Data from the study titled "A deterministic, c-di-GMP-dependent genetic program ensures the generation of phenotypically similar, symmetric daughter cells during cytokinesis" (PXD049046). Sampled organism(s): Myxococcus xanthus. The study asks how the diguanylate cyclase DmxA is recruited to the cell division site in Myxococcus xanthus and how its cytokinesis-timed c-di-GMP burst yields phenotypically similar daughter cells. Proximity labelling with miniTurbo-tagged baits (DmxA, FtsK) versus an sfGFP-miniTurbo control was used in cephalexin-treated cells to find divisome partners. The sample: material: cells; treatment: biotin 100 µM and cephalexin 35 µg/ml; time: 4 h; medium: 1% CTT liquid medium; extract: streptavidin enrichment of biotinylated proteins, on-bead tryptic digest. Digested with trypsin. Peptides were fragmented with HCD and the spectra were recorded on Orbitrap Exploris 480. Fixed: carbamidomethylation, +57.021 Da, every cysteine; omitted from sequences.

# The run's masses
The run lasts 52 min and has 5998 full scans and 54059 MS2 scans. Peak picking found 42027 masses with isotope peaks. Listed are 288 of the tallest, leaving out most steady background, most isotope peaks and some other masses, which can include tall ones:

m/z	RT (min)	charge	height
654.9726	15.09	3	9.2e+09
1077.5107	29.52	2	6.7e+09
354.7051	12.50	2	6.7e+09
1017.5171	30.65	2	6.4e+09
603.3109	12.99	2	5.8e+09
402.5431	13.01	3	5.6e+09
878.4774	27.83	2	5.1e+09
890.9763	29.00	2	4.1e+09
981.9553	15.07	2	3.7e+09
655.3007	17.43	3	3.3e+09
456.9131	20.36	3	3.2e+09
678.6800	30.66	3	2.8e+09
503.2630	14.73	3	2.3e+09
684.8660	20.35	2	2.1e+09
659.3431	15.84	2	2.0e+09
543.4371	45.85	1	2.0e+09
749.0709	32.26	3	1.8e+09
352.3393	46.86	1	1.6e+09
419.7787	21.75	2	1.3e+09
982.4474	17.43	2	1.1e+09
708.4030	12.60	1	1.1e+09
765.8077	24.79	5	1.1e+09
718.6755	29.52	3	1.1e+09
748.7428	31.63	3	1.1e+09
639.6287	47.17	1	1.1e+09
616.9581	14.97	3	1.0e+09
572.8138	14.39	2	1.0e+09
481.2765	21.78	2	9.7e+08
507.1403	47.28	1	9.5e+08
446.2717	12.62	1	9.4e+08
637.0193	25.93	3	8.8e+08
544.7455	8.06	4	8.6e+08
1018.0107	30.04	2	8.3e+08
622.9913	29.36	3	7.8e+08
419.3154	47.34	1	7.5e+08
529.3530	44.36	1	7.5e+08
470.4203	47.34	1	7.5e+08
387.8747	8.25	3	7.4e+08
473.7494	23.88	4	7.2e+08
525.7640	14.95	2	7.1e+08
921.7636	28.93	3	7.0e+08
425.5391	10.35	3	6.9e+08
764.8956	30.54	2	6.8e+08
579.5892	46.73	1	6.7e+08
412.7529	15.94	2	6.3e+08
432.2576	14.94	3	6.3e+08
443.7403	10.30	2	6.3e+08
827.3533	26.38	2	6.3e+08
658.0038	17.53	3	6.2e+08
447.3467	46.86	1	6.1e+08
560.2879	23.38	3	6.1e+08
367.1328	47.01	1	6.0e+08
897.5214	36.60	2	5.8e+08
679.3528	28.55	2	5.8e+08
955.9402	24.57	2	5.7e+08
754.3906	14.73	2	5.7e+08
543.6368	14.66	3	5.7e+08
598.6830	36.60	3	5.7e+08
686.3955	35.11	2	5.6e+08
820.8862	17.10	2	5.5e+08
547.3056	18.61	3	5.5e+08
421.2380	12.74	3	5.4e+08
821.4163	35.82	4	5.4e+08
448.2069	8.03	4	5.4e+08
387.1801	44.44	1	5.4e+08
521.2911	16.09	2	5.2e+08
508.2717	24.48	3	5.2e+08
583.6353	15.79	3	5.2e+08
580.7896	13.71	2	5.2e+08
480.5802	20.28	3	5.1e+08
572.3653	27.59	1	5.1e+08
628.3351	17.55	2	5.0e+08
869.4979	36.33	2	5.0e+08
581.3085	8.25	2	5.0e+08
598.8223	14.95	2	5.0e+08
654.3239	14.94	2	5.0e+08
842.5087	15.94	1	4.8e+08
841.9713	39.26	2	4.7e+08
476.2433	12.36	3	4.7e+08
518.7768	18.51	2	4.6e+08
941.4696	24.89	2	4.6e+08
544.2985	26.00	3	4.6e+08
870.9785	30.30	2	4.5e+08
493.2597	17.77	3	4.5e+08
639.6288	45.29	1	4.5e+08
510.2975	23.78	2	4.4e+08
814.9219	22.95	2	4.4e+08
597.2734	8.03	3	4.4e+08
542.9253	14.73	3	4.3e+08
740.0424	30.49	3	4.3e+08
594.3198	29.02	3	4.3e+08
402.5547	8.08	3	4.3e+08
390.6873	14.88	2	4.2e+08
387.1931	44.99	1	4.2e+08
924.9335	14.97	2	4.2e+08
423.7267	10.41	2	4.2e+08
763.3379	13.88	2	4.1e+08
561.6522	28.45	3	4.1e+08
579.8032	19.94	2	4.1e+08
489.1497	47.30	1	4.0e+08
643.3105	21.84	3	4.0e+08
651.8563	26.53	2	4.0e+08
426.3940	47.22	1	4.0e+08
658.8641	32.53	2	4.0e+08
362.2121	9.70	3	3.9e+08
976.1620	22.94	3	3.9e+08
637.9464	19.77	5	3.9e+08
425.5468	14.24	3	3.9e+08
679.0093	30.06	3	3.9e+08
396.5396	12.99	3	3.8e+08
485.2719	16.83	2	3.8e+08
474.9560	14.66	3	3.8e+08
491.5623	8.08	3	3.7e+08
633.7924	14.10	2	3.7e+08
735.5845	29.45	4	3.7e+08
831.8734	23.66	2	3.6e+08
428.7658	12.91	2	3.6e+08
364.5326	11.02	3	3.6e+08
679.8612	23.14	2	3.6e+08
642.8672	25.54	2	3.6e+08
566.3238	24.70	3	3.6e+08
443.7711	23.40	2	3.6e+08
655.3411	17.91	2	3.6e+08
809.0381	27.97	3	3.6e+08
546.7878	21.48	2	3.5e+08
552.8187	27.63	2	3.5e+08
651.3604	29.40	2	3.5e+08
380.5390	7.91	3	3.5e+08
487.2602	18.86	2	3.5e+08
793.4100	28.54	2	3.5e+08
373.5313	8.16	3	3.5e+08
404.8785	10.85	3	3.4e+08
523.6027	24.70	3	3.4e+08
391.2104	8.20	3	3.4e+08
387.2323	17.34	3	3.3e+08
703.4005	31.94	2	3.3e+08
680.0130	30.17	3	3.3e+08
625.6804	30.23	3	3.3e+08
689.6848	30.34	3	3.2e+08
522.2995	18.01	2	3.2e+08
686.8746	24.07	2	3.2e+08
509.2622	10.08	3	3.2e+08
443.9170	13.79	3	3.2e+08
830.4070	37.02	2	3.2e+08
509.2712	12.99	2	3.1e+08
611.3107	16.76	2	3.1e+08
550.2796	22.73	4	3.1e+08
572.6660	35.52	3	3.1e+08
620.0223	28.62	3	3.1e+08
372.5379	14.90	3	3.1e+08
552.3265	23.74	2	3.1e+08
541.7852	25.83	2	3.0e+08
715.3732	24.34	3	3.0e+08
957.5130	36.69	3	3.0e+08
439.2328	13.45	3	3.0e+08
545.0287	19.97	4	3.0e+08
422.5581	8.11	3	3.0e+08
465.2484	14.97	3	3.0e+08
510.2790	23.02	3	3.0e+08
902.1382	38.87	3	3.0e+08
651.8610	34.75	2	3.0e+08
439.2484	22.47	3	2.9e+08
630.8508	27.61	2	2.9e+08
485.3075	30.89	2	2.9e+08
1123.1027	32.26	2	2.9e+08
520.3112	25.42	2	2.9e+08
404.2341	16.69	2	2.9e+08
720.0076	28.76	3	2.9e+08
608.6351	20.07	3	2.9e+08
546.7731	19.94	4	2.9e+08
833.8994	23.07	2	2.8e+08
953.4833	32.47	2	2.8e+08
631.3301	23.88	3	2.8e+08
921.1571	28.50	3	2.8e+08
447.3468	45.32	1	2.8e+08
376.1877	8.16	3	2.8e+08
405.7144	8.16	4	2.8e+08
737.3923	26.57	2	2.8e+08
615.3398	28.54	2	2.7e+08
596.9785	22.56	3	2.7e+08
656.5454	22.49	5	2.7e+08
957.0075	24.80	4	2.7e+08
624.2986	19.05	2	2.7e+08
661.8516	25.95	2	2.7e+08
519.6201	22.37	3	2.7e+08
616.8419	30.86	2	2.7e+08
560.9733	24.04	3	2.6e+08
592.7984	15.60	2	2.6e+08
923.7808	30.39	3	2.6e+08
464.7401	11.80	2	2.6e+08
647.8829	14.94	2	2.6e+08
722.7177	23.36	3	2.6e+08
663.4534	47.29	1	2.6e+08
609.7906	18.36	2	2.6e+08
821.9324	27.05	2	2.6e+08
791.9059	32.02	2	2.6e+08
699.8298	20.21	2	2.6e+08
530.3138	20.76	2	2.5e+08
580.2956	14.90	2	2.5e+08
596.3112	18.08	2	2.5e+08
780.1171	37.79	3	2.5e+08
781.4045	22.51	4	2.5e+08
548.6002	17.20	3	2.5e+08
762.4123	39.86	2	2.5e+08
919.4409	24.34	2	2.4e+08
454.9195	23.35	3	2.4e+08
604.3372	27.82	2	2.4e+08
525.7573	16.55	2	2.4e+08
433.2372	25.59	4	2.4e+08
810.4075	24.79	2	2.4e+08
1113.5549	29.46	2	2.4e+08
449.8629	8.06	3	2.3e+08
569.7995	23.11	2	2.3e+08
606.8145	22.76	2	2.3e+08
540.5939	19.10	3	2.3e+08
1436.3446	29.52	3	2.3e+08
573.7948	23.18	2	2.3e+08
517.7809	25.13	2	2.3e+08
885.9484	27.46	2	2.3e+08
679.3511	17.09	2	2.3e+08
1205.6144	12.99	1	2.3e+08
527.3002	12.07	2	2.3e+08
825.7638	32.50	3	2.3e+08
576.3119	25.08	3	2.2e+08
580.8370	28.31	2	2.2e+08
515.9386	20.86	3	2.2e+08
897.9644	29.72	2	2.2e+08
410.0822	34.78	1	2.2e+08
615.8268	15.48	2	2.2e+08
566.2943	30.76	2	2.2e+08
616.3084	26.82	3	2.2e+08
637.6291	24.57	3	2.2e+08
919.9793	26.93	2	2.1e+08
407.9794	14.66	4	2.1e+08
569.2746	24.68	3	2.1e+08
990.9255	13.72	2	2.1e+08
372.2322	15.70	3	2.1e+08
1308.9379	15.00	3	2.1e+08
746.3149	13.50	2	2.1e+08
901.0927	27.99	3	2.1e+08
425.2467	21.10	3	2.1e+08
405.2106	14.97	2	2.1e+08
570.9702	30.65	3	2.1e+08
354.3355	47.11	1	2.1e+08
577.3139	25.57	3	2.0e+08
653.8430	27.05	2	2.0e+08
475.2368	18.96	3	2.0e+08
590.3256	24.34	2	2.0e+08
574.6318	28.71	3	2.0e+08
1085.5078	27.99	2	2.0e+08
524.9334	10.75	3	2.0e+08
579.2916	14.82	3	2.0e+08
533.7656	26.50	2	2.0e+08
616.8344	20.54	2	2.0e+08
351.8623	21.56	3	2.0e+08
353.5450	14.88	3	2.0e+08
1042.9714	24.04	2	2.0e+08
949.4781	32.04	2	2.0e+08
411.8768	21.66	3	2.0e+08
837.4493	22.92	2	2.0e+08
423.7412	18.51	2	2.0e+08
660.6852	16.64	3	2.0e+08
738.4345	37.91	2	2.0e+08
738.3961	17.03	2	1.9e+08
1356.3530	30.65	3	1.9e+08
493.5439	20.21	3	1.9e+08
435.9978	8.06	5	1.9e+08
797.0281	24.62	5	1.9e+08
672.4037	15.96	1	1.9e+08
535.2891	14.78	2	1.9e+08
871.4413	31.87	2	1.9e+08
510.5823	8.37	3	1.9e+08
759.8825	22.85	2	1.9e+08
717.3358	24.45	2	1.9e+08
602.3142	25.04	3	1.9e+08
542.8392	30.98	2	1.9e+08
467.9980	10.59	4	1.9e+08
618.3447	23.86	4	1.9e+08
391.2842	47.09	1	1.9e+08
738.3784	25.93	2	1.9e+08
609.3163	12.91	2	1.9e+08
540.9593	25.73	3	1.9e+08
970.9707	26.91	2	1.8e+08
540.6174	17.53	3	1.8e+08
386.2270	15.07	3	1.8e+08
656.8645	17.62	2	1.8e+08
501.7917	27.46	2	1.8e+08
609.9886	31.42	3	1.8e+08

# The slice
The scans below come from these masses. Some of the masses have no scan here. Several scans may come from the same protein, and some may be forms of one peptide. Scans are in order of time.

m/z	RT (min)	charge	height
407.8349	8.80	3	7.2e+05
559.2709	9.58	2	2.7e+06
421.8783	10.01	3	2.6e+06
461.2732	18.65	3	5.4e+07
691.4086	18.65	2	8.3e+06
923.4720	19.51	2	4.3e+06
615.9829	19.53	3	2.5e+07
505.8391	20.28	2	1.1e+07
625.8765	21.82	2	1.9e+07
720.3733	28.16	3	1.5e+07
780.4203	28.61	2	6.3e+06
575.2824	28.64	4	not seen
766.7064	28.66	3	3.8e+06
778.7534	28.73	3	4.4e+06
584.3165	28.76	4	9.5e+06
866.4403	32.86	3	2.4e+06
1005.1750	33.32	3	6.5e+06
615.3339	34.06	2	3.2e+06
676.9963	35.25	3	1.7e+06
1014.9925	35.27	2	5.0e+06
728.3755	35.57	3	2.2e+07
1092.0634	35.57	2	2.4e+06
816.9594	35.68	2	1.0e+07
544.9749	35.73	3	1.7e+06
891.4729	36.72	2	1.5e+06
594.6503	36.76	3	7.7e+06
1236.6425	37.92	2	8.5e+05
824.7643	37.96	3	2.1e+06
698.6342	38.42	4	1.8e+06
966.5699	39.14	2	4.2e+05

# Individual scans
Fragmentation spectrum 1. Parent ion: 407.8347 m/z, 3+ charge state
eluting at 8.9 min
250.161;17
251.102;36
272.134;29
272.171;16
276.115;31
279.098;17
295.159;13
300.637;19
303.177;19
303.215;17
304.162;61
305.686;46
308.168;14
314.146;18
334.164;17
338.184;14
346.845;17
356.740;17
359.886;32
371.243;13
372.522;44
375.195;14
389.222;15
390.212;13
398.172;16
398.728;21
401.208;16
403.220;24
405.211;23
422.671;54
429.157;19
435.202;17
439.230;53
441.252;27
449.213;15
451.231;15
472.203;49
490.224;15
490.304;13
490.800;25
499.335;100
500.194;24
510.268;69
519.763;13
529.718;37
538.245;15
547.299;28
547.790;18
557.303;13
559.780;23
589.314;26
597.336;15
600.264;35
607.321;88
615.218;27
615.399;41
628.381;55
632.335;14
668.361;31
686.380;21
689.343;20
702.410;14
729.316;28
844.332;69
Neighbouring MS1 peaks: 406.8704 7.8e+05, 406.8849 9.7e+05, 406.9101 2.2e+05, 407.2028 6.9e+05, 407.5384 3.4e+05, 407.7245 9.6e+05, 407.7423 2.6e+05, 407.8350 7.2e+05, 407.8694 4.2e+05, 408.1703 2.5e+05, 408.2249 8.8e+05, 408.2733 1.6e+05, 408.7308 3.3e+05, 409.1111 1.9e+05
Peak identities:
303.177: y2
600.264: y4
300.637: y4^2
729.316: y5
844.332: y6
422.671: y6^2
472.203: y7^2
529.718: y8^2
279.098: b2
251.102: a2
Peptide call: YDVDECHQR 0.99
Further peaks fit a co-eluting peptide: GHSM[+15.9949]ADPATYR, charge 3, m/z 407.85; its peaks: y2 338.184, b4 429.157, y3 439.230, b5 500.194, y4 510.268, y5 607.321, b6 615.218

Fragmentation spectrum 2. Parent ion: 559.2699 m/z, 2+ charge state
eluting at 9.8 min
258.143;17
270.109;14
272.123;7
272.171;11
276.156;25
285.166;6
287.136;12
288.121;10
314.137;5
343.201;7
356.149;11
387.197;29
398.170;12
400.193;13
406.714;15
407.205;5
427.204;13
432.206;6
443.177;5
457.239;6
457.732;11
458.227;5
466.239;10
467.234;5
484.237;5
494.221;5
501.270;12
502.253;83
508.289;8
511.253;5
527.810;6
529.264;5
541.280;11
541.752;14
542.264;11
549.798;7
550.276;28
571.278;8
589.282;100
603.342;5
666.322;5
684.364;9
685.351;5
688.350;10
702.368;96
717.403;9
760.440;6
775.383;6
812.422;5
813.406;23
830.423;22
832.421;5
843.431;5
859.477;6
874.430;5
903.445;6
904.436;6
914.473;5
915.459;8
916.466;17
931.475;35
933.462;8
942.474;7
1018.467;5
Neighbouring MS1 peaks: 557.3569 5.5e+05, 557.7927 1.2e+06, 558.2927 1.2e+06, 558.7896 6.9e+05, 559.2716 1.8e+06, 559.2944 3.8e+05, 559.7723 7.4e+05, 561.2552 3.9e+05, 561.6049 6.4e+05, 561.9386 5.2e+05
Peak identities:
276.156: y2
502.253: y4
589.282: y5
702.368: y6
830.423: y7
931.475: y8
466.239: y8^2
288.121: b3
529.264: b5
258.143: y2-H2O
484.237: y4-H2O
571.278: y5-H2O
684.364: y6-H2O
685.351: y6-NH3
812.422: y7-H2O
813.406: y7-NH3
406.714: y7-H2O^2
407.205: y7-NH3^2
457.239: y8-H2O^2
457.732: y8-NH3^2
270.109: b3-H2O
398.170: b4-H2O
511.253: b5-H2O
501.270: a5
550.276: parent-H2O^2
314.137: internal SPE
343.201: internal TQL
443.177: internal SPEE
Peptide call: GETQLSPEEK 0.99
Further peaks fit a co-eluting peptide: VDGASPQANMK, charge 2, m/z 559.27; its peaks: b3 272.123, y6 688.350, y7 775.383, y10 1018.467

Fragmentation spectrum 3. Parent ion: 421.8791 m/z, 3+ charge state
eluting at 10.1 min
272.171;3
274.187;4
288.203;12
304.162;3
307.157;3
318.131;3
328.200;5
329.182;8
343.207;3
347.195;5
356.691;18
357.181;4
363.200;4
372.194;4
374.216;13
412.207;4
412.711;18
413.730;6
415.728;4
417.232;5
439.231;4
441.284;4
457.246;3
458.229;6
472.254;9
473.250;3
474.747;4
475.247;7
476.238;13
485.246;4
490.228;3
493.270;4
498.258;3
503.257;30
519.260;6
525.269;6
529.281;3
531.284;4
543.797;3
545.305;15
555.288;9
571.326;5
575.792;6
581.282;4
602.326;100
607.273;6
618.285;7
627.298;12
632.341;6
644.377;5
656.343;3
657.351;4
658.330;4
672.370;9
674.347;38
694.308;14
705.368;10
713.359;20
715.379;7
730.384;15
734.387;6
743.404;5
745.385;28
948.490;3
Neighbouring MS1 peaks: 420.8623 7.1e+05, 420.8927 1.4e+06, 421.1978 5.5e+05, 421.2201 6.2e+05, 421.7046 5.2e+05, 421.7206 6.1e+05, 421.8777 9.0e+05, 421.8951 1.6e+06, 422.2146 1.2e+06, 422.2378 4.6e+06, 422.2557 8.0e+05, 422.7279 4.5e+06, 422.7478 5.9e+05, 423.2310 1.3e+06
Peak identities:
347.195: y3
476.238: y4
607.273: y5
694.308: y6
328.200: b3
441.284: b4
657.351: b6
329.182: b6^2
458.229: y4-H2O
Peptide call: AKQIESMEEAK 0.90

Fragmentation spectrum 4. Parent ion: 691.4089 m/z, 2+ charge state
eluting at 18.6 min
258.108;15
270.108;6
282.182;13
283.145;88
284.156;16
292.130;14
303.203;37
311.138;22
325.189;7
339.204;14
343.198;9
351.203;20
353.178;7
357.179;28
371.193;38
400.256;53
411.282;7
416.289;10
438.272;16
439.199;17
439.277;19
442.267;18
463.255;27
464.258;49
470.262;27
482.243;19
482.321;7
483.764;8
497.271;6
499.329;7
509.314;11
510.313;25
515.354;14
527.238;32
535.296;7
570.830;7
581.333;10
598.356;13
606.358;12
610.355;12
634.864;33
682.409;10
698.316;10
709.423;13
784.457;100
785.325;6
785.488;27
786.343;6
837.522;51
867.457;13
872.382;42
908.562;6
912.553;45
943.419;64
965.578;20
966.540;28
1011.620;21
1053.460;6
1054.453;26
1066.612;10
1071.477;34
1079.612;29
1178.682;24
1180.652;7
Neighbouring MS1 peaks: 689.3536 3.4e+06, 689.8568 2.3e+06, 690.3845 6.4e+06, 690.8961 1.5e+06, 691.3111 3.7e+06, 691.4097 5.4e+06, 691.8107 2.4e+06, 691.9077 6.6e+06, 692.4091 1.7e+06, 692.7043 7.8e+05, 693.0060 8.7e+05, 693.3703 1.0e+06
Peak identities:
303.203: y3
416.289: y4
515.354: y5
784.457: y8
912.553: y9
1011.620: y10
570.830: y11^2
606.358: y12^2
634.864: y13^2
371.193: b4
470.262: b5
598.356: b6
867.457: b9
483.764: b10^2
1079.612: b11
1178.682: b12
353.178: b4-H2O
581.333: b6-NH3
339.204: b7-H2O^2
343.198: a4
442.267: a5
682.409: parent-H2O^2
258.108: internal GAE
270.108: internal PGD
357.179: internal GAEV
Peptide call: IGAEVKPGDVLVGK 0.99
Further peaks fit a co-eluting peptide: FYQASSSEMFGK, charge 2, m/z 691.31; its peaks: b2 311.138, y3 351.203, b3 439.199, y4 482.243, y6 698.316, y8 872.382, y9 943.419, y10 1071.477

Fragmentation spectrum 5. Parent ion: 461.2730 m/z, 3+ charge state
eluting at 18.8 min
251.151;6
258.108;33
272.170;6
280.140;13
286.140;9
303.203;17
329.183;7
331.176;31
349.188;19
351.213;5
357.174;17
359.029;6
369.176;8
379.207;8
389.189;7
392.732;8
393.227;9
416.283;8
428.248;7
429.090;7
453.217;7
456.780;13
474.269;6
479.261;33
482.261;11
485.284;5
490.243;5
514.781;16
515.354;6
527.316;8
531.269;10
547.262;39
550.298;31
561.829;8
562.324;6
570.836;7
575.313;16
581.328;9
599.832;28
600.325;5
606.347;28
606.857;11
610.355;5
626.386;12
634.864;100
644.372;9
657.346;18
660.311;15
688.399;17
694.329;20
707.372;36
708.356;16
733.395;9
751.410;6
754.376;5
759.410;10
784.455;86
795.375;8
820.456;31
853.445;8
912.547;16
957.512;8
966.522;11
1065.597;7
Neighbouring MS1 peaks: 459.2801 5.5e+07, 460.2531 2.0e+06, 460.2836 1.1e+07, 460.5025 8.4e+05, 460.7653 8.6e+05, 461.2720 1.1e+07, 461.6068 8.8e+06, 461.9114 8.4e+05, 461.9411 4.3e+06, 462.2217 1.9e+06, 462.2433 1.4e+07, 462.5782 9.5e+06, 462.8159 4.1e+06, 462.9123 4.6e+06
The same neutral mass as scan 4, at another charge and at about the same time. Shared peaks include scan 4's y3, y4, y5, y8, y9, y11^2, y12^2 and y13^2.
Peak identities:
303.203: y3
416.283: y4
515.354: y5
784.455: y8
392.732: y8^2
912.547: y9
456.780: y9^2
570.836: y11^2
606.347: y12^2
634.864: y13^2
966.522: b10
561.829: y11-H2O^2
562.324: y11-NH3^2
581.328: b6-NH3
258.108: internal GAE
357.174: internal GAEV
369.176: internal PGDV
428.248: internal AEVK
482.261: internal PGDVL
Peptide call: IGAEVKPGDVLVGK 0.99

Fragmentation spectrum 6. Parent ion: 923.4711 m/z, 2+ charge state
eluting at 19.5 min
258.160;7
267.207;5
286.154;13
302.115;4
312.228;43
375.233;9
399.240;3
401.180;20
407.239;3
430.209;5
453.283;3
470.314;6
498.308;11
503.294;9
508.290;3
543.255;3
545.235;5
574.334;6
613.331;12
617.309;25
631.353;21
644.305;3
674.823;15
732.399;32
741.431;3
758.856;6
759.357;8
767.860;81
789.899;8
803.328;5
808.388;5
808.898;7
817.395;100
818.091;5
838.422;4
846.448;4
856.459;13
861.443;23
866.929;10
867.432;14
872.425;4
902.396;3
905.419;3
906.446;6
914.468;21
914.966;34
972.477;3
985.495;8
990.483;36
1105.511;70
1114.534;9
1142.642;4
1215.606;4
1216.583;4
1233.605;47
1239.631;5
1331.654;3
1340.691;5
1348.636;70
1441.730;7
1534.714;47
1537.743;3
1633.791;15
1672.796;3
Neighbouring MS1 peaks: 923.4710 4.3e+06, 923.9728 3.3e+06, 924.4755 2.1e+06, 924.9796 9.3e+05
Peak identities:
375.233: y3
503.294: y4
574.334: y5
631.353: y6
732.399: y7
861.443: y8
990.483: y9
1105.511: y10
1233.605: y11
617.309: y11^2
1348.636: y12
674.823: y12^2
1534.714: y13
767.860: y13^2
1633.791: y14
817.395: y14^2
866.929: y15^2
312.228: b3
498.308: b4
613.331: b5
741.431: b6
856.459: b7
985.495: b8
1114.534: b9
1215.606: b10
972.477: y9-H2O
1216.583: y11-NH3
758.856: y13-H2O^2
759.357: y13-NH3^2
808.388: y14-H2O^2
470.314: a4
914.468: parent-H2O^2
914.966: parent-NH3^2
258.160: internal VW-CO
286.154: internal VW
302.115: internal WD
401.180: internal VWD
430.209: internal WDK
545.235: internal WDKD
867.432: y15^2 isotope
Peptide call: LVVWDKDEETGAQSIR 0.99

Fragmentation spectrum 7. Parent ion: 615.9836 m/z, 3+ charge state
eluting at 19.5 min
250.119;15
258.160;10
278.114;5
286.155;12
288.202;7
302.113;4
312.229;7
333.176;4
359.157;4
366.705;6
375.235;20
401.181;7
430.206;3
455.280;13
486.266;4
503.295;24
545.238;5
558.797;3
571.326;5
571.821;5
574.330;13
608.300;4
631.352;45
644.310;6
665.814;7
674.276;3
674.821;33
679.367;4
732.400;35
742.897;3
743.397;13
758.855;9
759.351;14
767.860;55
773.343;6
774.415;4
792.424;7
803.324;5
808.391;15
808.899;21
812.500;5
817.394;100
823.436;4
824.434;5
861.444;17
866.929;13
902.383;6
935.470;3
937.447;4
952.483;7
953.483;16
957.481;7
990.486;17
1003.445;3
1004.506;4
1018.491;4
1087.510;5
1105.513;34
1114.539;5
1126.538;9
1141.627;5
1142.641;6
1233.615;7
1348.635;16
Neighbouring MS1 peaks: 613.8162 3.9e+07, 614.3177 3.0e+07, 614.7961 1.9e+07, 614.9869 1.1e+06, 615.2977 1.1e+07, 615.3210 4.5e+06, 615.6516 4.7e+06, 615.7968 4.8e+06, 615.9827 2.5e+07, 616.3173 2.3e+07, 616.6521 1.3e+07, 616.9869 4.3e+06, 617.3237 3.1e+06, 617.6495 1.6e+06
Same neutral mass as scan 6, at another charge and at about the same time. Recurring here: that scan's y9, y10, y11, y12, y12^2, y13^2, y14^2 and y15^2.
Peak identities:
288.202: y2
375.235: y3
503.295: y4
574.330: y5
631.352: y6
732.400: y7
366.705: y7^2
861.444: y8
990.486: y9
1105.513: y10
1233.615: y11
1348.635: y12
674.821: y12^2
767.860: y13^2
817.394: y14^2
866.929: y15^2
312.229: b3
1114.539: b9
608.300: b10^2
486.266: y4-NH3
1087.510: y10-H2O
665.814: y12-H2O^2
758.855: y13-H2O^2
759.351: y13-NH3^2
808.391: y14-H2O^2
258.160: internal VW-CO
286.155: internal VW
302.113: internal WD
359.157: internal DKD
401.181: internal VWD
430.206: internal WDK
545.238: internal WDKD
808.899: y14-H2O^2 isotope
Peptide call: LVVWDKDEETGAQSIR 0.99

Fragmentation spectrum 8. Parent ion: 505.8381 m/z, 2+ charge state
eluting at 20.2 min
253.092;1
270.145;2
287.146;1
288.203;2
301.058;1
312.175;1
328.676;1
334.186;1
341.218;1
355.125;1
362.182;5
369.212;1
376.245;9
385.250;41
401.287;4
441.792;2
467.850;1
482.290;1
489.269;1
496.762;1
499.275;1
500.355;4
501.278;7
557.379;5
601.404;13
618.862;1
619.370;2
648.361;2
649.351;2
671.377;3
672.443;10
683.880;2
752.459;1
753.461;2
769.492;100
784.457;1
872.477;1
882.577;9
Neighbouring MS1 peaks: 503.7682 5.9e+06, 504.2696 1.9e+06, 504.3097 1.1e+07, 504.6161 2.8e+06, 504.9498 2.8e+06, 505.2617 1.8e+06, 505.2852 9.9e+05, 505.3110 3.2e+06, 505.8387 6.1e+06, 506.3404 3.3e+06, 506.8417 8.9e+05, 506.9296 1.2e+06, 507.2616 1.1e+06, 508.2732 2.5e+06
Peak identities:
288.203: y2
401.287: y3
500.355: y4
601.404: y5
672.443: y6
769.492: y7
385.250: y7^2
882.577: y8
441.792: y8^2
752.459: y7-NH3
376.245: y7-H2O^2
270.145: internal PAT
369.212: internal PATV
Peptide call: KLPATVLIR 0.99

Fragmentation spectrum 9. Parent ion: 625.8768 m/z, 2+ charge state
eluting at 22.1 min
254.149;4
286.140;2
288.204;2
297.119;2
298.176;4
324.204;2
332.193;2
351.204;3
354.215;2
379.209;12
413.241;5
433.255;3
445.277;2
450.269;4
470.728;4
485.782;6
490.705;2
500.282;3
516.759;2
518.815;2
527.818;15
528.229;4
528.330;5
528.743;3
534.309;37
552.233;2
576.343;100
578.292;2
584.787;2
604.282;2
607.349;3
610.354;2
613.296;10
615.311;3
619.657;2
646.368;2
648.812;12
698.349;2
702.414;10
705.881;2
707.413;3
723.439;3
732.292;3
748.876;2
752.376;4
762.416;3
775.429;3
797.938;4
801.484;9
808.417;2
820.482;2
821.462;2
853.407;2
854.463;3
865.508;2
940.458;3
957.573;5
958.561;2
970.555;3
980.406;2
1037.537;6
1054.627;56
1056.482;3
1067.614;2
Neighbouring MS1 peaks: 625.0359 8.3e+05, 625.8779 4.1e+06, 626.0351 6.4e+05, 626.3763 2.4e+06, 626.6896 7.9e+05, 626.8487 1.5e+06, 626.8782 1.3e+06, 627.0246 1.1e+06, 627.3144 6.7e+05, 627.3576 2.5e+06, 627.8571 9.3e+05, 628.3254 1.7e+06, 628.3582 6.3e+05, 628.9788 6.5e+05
Peak identities:
332.193: y3
445.277: y4
702.414: y7
801.484: y8
957.573: y10
1054.627: y11
527.818: y11^2
576.343: y12^2
351.204: b4
450.269: b5
707.413: b8
518.815: y11-H2O^2
254.149: internal PGV
Peptide call: VPPGVVGTVINAK 0.99

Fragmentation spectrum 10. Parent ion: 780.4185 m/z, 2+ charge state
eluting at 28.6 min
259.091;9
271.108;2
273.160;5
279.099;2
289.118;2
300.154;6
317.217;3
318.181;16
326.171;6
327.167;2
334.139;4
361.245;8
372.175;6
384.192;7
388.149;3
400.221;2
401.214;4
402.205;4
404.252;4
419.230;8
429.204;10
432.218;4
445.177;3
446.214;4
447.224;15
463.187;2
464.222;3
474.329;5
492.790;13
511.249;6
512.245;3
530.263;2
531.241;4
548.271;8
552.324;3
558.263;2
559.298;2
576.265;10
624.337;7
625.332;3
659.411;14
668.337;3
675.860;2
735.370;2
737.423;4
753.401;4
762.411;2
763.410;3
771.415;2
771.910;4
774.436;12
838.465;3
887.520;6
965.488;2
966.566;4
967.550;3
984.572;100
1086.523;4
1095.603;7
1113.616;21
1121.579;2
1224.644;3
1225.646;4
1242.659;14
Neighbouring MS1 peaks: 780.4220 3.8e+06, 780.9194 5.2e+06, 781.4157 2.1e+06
Peak identities:
361.245: y3
474.329: y4
659.411: y6
774.436: y7
887.520: y8
984.572: y9
492.790: y9^2
1113.616: y10
1242.659: y11
318.181: b3
447.224: b4
576.265: b5
966.566: y9-H2O
967.550: y9-NH3
1095.603: y10-H2O
1224.644: y11-H2O
419.230: a4
548.271: a5
771.415: parent-H2O^2
771.910: parent-NH3^2
259.091: internal EE
300.154: internal GLE
326.171: internal PLD
372.175: internal LEE
511.249: internal PLDGQ
624.337: internal PLDGQI
1225.646: y11-H2O isotope
Peptide call: FGLEEPLDGQILTK 0.99

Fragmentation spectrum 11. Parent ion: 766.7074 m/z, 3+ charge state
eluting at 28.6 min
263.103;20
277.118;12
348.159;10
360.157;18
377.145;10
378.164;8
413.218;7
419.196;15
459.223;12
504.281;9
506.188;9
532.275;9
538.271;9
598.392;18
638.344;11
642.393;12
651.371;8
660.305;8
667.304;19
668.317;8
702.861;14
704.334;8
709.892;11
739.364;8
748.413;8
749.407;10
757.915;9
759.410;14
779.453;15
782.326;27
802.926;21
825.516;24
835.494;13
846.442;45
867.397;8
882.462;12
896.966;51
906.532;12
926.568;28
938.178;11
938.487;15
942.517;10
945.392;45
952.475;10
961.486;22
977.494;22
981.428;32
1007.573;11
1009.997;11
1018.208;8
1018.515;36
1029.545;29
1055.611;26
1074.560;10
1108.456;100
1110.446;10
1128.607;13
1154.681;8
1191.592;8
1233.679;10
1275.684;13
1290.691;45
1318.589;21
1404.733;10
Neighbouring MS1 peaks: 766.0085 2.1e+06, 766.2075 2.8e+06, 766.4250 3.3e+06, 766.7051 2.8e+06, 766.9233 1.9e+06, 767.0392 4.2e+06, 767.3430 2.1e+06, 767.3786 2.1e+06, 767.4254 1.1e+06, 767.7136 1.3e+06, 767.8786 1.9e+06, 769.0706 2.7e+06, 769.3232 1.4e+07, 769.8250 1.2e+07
Peak identities:
642.393: y5
779.453: y6
942.517: y7
1029.545: y8
1128.607: y9
1275.684: y10
638.344: y10^2
1404.733: y11
702.861: y11^2
759.410: y12^2
802.926: y13^2
846.442: y14^2
896.966: y15^2
961.486: y16^2
1018.515: y17^2
263.103: b2
377.145: b3
506.188: b4
952.475: y16-H2O^2
1009.997: y17-NH3^2
Peptide call: DFNETSSLEFVSYHLERPK 0.99
Further peaks fit a co-eluting peptide: EFTVETGGLPLAAVK, charge 2, m/z 766.42; its peaks: b2 277.118, b3 378.164, y6 598.392, y9 825.516, y10 926.568, y11 1055.611, y12 1154.681

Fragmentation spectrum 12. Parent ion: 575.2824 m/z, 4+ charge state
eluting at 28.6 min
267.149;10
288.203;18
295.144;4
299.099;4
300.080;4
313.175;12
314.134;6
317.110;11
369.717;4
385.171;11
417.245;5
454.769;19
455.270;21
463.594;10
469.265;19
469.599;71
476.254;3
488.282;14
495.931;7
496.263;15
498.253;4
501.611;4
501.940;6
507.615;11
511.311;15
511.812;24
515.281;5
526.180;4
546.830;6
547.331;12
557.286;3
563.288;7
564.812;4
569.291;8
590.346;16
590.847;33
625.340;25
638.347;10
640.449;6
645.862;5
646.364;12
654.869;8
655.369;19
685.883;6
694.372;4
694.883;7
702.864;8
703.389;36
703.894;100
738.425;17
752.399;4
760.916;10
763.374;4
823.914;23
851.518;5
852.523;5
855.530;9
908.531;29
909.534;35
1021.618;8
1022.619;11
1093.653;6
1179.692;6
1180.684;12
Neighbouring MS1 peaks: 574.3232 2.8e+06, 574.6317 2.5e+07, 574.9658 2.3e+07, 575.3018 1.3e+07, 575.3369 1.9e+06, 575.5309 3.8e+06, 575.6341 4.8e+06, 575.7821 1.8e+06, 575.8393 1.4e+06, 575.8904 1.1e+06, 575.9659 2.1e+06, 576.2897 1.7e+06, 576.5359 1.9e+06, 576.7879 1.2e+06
Peak identities:
515.281: y8^2
564.812: y9^2
638.347: y10^2
702.864: y11^2
Peptide call: DFNETSSLEFVSYHLERPK 0.60
Further peaks fit a co-eluting peptide: SDNPESAIGLLHAELR, charge 3, m/z 574.63; its peaks: y2 288.203, b3 317.110, y3 417.245, y4 488.282, y5 625.340, y6 738.425, y8 908.531, y9 1021.618, y11 1179.692

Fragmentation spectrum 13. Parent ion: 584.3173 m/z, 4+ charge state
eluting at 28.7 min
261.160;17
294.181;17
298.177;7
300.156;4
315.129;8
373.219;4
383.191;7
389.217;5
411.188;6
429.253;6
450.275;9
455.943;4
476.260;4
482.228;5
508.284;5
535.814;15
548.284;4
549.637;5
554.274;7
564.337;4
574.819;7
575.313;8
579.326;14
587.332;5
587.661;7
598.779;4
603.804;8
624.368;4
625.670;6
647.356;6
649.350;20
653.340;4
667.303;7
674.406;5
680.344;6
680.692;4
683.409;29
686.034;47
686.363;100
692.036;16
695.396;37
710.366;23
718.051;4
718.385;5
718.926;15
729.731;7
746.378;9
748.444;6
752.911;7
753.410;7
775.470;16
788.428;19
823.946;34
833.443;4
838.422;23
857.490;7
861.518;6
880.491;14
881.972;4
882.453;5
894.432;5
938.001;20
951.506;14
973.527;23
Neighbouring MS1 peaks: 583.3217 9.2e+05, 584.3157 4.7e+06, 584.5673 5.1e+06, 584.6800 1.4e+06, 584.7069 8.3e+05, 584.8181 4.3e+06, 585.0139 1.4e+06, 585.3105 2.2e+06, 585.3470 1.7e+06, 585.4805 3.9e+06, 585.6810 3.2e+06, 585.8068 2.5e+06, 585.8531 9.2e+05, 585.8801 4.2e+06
Peak identities:
294.181: y2
450.275: y4
861.518: y8
695.396: y12^2
752.911: y13^2
788.428: y14^2
823.946: y15^2
549.637: y15^3
880.491: y16^2
587.332: y16^3
938.001: y17^2
625.670: y17^3
973.527: y18^2
649.350: y18^3
692.036: y19^3
729.731: y20^3
261.160: b2
389.217: b3
300.156: internal ADI
315.129: internal QAD
753.410: y13^2 isotope
Peptide call: FLQADIAADKREDLGLQGVFK 0.99
Further peaks fit a co-eluting peptide: AFLQMAYGLR, charge 2, m/z 585.31; its peaks: y5 579.326, y6 710.366, y7 838.422, y8 951.506

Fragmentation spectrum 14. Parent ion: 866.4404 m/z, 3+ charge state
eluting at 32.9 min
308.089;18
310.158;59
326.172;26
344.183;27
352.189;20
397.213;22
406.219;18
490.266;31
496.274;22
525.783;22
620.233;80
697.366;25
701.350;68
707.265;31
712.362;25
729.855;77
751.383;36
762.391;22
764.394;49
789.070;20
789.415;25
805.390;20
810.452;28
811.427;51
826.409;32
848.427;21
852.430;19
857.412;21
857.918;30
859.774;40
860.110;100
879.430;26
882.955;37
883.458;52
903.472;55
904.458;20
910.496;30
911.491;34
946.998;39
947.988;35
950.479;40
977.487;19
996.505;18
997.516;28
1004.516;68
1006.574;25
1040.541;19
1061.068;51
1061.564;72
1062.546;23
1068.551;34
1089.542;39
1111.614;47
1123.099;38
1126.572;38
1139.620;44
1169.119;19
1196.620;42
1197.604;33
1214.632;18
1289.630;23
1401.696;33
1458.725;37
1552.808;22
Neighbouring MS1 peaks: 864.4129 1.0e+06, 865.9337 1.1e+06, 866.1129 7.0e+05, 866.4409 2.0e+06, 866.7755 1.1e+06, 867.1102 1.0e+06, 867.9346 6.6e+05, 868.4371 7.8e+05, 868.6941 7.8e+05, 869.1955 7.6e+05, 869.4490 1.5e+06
Peak identities:
826.409: y13^2
882.955: y14^2
946.998: y15^2
1004.516: y16^2
1061.068: y17^2
1126.572: y18^2
751.383: y18^3
344.183: b3
525.783: y8-NH3^2
326.172: b3-H2O
859.774: parent-H2O^3
860.110: parent-NH3^3
883.458: y14^2 isotope
1061.564: y17^2 isotope
Peptide call: ETLMLDKLETPEQSIMEIYRR isolated at M+2 0.90

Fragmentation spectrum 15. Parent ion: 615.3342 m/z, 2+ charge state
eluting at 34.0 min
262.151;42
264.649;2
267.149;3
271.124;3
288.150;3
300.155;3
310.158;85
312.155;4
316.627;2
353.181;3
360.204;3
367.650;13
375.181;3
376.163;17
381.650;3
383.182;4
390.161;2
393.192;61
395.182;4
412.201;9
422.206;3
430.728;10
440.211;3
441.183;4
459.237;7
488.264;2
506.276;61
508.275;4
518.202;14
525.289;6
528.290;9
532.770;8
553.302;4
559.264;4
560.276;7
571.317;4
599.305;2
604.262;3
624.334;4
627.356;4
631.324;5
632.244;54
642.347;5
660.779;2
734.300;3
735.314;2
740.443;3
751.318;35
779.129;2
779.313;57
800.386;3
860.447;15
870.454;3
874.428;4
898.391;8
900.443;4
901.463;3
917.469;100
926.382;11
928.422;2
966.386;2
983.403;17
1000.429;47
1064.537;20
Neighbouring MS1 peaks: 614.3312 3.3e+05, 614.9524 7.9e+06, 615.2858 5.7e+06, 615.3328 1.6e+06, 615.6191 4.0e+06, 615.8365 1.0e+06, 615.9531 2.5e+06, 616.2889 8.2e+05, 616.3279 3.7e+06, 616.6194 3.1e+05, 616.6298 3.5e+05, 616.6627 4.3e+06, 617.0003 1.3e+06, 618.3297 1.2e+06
Peak identities:
571.317: b5
642.347: b6
870.454: b8
353.181: b3-H2O
440.211: b4-H2O
553.302: b5-H2O
624.334: b6-H2O
Peptide call: ELQSLALDVEL 0.45

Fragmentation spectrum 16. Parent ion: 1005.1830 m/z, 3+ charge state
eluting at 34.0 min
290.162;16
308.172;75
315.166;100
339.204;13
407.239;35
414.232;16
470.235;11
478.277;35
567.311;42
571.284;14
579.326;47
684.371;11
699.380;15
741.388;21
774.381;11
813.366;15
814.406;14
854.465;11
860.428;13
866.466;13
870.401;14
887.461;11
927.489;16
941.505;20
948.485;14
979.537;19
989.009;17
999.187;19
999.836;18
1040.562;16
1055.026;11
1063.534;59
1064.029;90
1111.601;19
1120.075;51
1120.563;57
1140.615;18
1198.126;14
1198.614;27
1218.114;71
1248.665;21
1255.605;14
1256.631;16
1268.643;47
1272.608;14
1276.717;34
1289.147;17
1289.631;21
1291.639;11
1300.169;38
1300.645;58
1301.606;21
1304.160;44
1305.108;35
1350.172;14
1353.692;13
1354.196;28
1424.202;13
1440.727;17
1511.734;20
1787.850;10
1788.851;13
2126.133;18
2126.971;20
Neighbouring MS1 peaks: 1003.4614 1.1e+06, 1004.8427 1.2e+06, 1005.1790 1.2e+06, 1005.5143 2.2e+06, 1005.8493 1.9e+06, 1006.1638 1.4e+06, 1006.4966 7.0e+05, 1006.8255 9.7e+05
Peak identities:
699.380: y6
814.406: y7
927.489: y8
1040.562: y9
1111.601: y10
1248.665: y11
989.009: y18^2
1120.075: y20^2
1218.114: y22^2
1268.643: y23^2
1304.160: y24^2
1353.692: y25^2
948.485: y26^3
308.172: b3
407.239: b4
478.277: b5
579.326: b6
290.162: b6^2
999.187: parent-H2O^3
339.204: internal QLP
1354.196: y25^2 isotope
Peptide call: GIHVATPVFDGAQETEIHALLDEGQLPR 0.90
Further peaks fit a co-eluting peptide: SNLVGM[+15.9949]GVLPLQFEAGQDAQSLGLTGHEK, charge 3, m/z 1004.84; its peaks: b3 315.166, b4 414.232, y4 470.235, y5 571.284, y6 684.371, y7 741.388, b8 774.381, b9 887.461, y9 941.505, y17 1787.850

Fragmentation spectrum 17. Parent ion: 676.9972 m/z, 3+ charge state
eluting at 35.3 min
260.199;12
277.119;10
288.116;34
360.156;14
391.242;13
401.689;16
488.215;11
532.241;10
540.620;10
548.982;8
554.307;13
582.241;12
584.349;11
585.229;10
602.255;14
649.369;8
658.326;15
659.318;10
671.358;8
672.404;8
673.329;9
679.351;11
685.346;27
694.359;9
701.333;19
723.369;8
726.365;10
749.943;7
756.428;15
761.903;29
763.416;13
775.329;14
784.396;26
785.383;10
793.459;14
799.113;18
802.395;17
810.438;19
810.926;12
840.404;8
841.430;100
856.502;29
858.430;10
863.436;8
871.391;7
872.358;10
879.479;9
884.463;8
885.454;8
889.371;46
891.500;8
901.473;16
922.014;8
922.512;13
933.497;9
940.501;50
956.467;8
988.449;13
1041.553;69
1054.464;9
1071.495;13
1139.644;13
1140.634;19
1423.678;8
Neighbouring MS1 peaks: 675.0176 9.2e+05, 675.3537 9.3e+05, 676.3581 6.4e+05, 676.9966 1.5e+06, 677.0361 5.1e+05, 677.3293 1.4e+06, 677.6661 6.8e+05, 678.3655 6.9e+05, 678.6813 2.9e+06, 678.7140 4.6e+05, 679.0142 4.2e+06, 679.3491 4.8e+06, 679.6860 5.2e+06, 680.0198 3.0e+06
Peak identities:
260.199: y2
391.242: y3
554.307: y4
685.346: y5
784.396: y6
841.430: y7
940.501: y8
1041.553: y9
1140.634: y10
288.116: b3
532.241: b5
775.329: b7
889.371: b8
988.449: b9
872.358: b8-NH3
1071.495: b10-H2O
360.156: internal PFD
488.215: internal PFDQ
701.333: internal PFDQNV
Peptide call: TGEPFDQNVTVGVMYMLK 0.99

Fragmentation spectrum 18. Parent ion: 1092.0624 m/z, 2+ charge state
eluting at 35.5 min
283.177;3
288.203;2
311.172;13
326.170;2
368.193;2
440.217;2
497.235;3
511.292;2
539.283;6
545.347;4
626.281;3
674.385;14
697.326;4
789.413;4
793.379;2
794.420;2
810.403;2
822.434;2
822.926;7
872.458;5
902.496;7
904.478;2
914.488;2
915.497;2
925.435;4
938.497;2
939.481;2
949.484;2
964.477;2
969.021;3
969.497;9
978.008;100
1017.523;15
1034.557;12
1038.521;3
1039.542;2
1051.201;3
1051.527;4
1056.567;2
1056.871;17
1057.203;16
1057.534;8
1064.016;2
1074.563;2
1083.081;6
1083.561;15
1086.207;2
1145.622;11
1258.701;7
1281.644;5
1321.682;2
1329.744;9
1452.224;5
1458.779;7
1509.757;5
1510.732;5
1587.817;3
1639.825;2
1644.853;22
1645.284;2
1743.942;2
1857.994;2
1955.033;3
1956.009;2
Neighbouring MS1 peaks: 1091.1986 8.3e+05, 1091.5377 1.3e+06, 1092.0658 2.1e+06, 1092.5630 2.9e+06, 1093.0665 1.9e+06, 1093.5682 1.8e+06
Peak identities:
288.203: y2
545.347: y5
674.385: y6
789.413: y7
902.496: y8
1017.523: y9
1145.622: y10
1258.701: y11
1329.744: y12
1458.779: y13
1587.817: y14
794.420: y14^2
1644.853: y15
822.926: y15^2
1743.942: y16
872.458: y16^2
1955.033: y18
978.008: y18^2
1034.557: y19^2
326.170: b3
440.217: b4
539.283: b5
925.435: b9
1038.521: b10
1281.644: b12
1509.757: b14
969.021: y18-H2O^2
969.497: y18-NH3^2
511.292: a5
1083.561: parent-NH3^2
311.172: internal PNV
368.193: internal PNVG
497.235: internal PNVGE
626.281: internal PNVGEE
Peptide call: DIPNVGEEALKDLDESGIIR 0.99

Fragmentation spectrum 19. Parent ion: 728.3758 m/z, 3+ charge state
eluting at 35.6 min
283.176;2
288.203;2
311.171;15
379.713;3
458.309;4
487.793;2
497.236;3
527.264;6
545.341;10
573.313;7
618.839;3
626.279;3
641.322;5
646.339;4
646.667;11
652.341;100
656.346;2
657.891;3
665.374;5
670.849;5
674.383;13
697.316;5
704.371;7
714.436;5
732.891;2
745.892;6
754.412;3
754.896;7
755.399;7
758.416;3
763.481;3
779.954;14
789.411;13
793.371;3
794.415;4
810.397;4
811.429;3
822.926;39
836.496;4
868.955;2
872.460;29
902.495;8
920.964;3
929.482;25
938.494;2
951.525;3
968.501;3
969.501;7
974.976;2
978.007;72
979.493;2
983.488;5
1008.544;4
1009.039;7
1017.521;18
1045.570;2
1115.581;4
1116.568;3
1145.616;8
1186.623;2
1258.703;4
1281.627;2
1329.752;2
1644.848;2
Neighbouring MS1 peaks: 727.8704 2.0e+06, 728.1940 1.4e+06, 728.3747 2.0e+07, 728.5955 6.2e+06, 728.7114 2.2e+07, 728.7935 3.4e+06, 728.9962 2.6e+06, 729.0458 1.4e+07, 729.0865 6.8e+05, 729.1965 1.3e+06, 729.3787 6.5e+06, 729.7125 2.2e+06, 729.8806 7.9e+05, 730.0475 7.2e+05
The same neutral mass as scan 18, in a different charge state and at about the same time. The peaks in common include scan 18's y9, y10, y11, y14^2, y15, y15^2, y16^2 and y18^2.
Peak identities:
288.203: y2
458.309: y4
545.341: y5
674.383: y6
789.411: y7
902.495: y8
1017.521: y9
1145.616: y10
573.313: y10^2
1258.703: y11
665.374: y12^2
794.415: y14^2
1644.848: y15
822.926: y15^2
872.460: y16^2
929.482: y17^2
978.007: y18^2
652.341: y18^3
1281.627: b12
641.322: b12^2
920.964: y17-NH3^2
969.501: y18-NH3^2
311.171: internal PNV
497.236: internal PNVGE
626.279: internal PNVGEE
Peptide call: DIPNVGEEALKDLDESGIIR 0.99

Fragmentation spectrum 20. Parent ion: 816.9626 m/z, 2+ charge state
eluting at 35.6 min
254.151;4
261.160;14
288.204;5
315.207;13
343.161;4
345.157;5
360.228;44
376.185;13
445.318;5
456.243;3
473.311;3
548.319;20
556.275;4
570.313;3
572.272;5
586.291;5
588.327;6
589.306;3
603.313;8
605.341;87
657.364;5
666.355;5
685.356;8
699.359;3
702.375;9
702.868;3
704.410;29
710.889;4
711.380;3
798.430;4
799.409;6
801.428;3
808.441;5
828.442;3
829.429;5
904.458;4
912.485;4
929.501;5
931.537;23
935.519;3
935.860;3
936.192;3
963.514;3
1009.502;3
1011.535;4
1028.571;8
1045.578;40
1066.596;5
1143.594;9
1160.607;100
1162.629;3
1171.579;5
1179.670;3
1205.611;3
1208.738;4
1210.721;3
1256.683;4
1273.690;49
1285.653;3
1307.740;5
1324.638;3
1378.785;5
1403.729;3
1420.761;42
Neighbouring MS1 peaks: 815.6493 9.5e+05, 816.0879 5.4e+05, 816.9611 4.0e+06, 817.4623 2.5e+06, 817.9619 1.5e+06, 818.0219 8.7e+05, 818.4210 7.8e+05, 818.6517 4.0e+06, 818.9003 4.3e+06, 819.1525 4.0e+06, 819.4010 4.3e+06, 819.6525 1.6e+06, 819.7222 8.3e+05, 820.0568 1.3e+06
Peak identities:
288.204: y2
548.319: y4
605.341: y5
704.410: y6
931.537: y8
1045.578: y9
1160.607: y10
1273.690: y11
1420.761: y12
710.889: y12^2
360.228: b3
473.311: b4
929.501: b8
1028.571: b9
801.428: y7-NH3
1403.729: y12-NH3
685.356: b6-NH3
912.485: b8-NH3
445.318: a4
808.441: parent-NH3^2
254.151: internal VGP
261.160: internal LF
343.161: internal IDN
376.185: internal FID
456.243: internal IDNL
Peptide call: VLFIDNLNVGPYLR 0.99

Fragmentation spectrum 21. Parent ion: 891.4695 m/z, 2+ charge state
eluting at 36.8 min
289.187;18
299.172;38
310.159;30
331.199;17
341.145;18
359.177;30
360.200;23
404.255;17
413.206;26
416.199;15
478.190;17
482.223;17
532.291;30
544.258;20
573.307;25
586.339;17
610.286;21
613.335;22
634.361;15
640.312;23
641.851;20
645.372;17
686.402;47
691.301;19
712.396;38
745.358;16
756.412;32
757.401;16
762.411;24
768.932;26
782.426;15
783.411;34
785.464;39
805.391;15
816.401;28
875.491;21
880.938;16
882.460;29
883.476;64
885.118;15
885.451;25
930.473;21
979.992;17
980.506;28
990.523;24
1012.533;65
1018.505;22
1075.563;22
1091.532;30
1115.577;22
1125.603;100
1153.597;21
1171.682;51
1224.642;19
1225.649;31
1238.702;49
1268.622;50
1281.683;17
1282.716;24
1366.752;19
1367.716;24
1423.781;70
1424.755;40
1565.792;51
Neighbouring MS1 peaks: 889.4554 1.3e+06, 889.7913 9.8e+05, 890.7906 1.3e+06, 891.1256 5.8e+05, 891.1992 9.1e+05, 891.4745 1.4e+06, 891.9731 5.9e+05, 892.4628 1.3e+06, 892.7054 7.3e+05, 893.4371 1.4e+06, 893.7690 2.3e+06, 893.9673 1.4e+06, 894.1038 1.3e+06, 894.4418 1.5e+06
Peak identities:
289.187: y3
532.291: y5
645.372: y6
782.426: y7
883.476: y8
1012.533: y9
1125.603: y10
1238.702: y11
1366.752: y12
1423.781: y13
712.396: y13^2
768.932: y14^2
359.177: b3
416.199: b4
544.258: b5
640.312: b6-NH3
882.460: parent-H2O^2
299.172: internal IGQ
Peptide call: MNIGQILETHLGWAAK 0.99

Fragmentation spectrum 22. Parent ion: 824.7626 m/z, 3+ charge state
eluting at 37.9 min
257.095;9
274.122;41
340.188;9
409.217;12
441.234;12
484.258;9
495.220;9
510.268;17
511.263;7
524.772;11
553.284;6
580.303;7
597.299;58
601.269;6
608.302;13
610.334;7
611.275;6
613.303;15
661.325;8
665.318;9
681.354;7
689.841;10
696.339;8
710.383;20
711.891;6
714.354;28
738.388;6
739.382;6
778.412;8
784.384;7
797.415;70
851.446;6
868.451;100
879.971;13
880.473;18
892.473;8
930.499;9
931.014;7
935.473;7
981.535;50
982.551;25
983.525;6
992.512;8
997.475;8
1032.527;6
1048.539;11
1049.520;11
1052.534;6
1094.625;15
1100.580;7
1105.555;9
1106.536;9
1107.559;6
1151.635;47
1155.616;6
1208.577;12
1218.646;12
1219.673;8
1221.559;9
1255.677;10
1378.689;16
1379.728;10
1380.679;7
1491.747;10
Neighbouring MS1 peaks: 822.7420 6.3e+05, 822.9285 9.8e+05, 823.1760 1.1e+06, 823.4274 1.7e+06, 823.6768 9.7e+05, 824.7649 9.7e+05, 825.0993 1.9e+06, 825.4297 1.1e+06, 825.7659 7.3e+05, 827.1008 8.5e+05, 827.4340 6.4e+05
Peak identities:
409.217: y3
510.268: y4
597.299: y5
710.383: y6
797.415: y7
868.451: y8
981.535: y9
1094.625: y10
1151.635: y11
879.971: y17^2
930.499: y18^2
274.122: b2
484.258: b4
613.303: b5
714.354: b6
997.475: b9
1208.577: b11
1491.747: b14
696.339: b6-H2O
340.188: internal PIE
441.234: internal PIET
495.220: internal PEGPN
608.302: internal PEGPNI
880.473: y17^2 isotope
Peptide call: ICPIETPEGPNIGLIASLSTYAR 0.99

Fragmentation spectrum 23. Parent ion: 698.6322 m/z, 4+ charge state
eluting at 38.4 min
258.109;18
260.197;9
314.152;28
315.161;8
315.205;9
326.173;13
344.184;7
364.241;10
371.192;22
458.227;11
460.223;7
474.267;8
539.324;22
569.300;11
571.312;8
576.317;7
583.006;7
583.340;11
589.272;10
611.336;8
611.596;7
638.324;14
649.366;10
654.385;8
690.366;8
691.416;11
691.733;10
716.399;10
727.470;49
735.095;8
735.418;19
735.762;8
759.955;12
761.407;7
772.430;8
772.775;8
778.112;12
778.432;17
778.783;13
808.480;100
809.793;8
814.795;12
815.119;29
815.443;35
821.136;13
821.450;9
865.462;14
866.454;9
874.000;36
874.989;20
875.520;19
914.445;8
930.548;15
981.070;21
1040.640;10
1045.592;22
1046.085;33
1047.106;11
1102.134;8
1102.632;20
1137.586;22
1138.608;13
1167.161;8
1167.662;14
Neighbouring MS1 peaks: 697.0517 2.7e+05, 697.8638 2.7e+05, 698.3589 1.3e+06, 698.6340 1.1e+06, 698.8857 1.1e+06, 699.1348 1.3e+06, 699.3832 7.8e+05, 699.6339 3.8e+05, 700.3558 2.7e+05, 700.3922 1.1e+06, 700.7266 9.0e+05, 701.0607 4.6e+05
Peak identities:
260.197: y2
727.470: y7
364.241: y7^2
1040.640: y10
691.416: y13^2
759.955: y14^2
808.480: y15^2
539.324: y15^3
874.000: y16^2
583.006: y16^3
930.548: y17^2
981.070: y18^2
654.385: y18^3
1045.592: y19^2
1102.134: y20^2
735.095: y20^3
778.112: y21^3
460.223: b4
589.272: b5
314.152: b3-H2O
914.445: b8-H2O
258.109: internal QE
326.173: internal IET-H2O
344.184: internal IET
371.192: internal LQE
458.227: internal SLQE
576.317: internal PHDLI
583.340: y16^3 isotope
1046.085: y19^2 isotope
1102.632: y20^2 isotope
Peptide call: MSLQEIETLMPHDLINAKPVTAVIK 0.99

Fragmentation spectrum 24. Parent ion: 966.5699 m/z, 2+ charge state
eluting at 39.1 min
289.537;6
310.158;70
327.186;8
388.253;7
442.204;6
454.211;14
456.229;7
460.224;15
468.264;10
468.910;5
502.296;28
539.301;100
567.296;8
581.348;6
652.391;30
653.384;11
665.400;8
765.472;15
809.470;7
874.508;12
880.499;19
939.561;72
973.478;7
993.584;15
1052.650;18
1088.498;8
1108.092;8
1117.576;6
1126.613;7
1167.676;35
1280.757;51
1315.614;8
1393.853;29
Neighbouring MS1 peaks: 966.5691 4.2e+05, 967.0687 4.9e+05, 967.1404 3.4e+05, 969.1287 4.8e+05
Peak identities:
388.253: y3
502.296: y4
939.561: y8
1052.650: y9
1167.676: y10
1280.757: y11
1393.853: y12
874.508: y13^2
539.301: b3
652.391: b4
765.472: b5
880.499: b6
993.584: b7
468.264: internal K[+226.0776]I
581.348: internal K[+226.0776]II
665.400: internal PNLINI
Peptide call: IAK[+226.0776]IIDIPNLINIQK 0.90

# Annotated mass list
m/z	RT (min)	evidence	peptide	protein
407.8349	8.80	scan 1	YDVDECHQR	rpoB
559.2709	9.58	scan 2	GETQLSPEEK	rpoB
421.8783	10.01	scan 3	AKQIESMEEAK	rpoB
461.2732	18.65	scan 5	IGAEVKPGDVLVGK	rpoB
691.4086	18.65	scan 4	IGAEVKPGDVLVGK	rpoB
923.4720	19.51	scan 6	LVVWDKDEETGAQSIR	rpoB
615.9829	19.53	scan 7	LVVWDKDEETGAQSIR	rpoB
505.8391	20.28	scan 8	KLPATVLIR	rpoB
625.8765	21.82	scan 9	VPPGVVGTVINAK	rpoB
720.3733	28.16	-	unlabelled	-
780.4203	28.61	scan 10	FGLEEPLDGQILTK	rpoB
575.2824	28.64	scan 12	DFNETSSLEFVSYHLERPK (uncertain)	rpoB, if the peptide is right
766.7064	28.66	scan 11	DFNETSSLEFVSYHLERPK	rpoB
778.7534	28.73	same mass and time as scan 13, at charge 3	FLQADIAADKREDLGLQGVFK	rpoB
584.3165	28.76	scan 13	FLQADIAADKREDLGLQGVFK	rpoB
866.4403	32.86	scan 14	ETLMLDKLETPEQSIMEIYRR isolated at M+2	rpoB
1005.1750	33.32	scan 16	GIHVATPVFDGAQETEIHALLDEGQLPR	rpoB
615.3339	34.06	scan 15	ELQSLALDVEL (only a guess)	rpoB, if the peptide is right
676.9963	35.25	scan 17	TGEPFDQNVTVGVMYMLK	rpoB
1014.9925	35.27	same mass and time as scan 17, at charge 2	TGEPFDQNVTVGVMYMLK	rpoB
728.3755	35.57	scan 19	DIPNVGEEALKDLDESGIIR	rpoB
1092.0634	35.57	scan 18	DIPNVGEEALKDLDESGIIR	rpoB
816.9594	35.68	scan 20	VLFIDNLNVGPYLR	rpoB
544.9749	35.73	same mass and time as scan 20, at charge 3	VLFIDNLNVGPYLR	rpoB
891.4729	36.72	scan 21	MNIGQILETHLGWAAK	rpoB
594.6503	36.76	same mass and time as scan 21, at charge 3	MNIGQILETHLGWAAK	rpoB
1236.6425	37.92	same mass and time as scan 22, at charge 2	ICPIETPEGPNIGLIASLSTYAR	rpoB
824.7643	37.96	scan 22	ICPIETPEGPNIGLIASLSTYAR	rpoB
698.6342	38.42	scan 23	MSLQEIETLMPHDLINAKPVTAVIK	rpoB
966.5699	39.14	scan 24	IAK[+226.0776]IIDIPNLINIQK	rpoB

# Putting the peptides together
- Scans 1, 2, 3, 4, 5, 6, 7, 8, 9, 10, 11, 13, 14, 16, 17, 18, 19, 20, 21, 22, 23 and 24: 19 peptides of DNA-directed RNA polymerase subunit beta (rpoB, Q1D7U3). These scans cover residues 18-32, 38-58, 65-92, 106-121, 209-217, 357-391, 431-444, 501-525, 580-602, 876-909, 914-923, 943-955, 968-978, 1148-1163, 1217-1244 and 1255-1272 of its 1408 residues. Scans 12 and 15 may belong here too.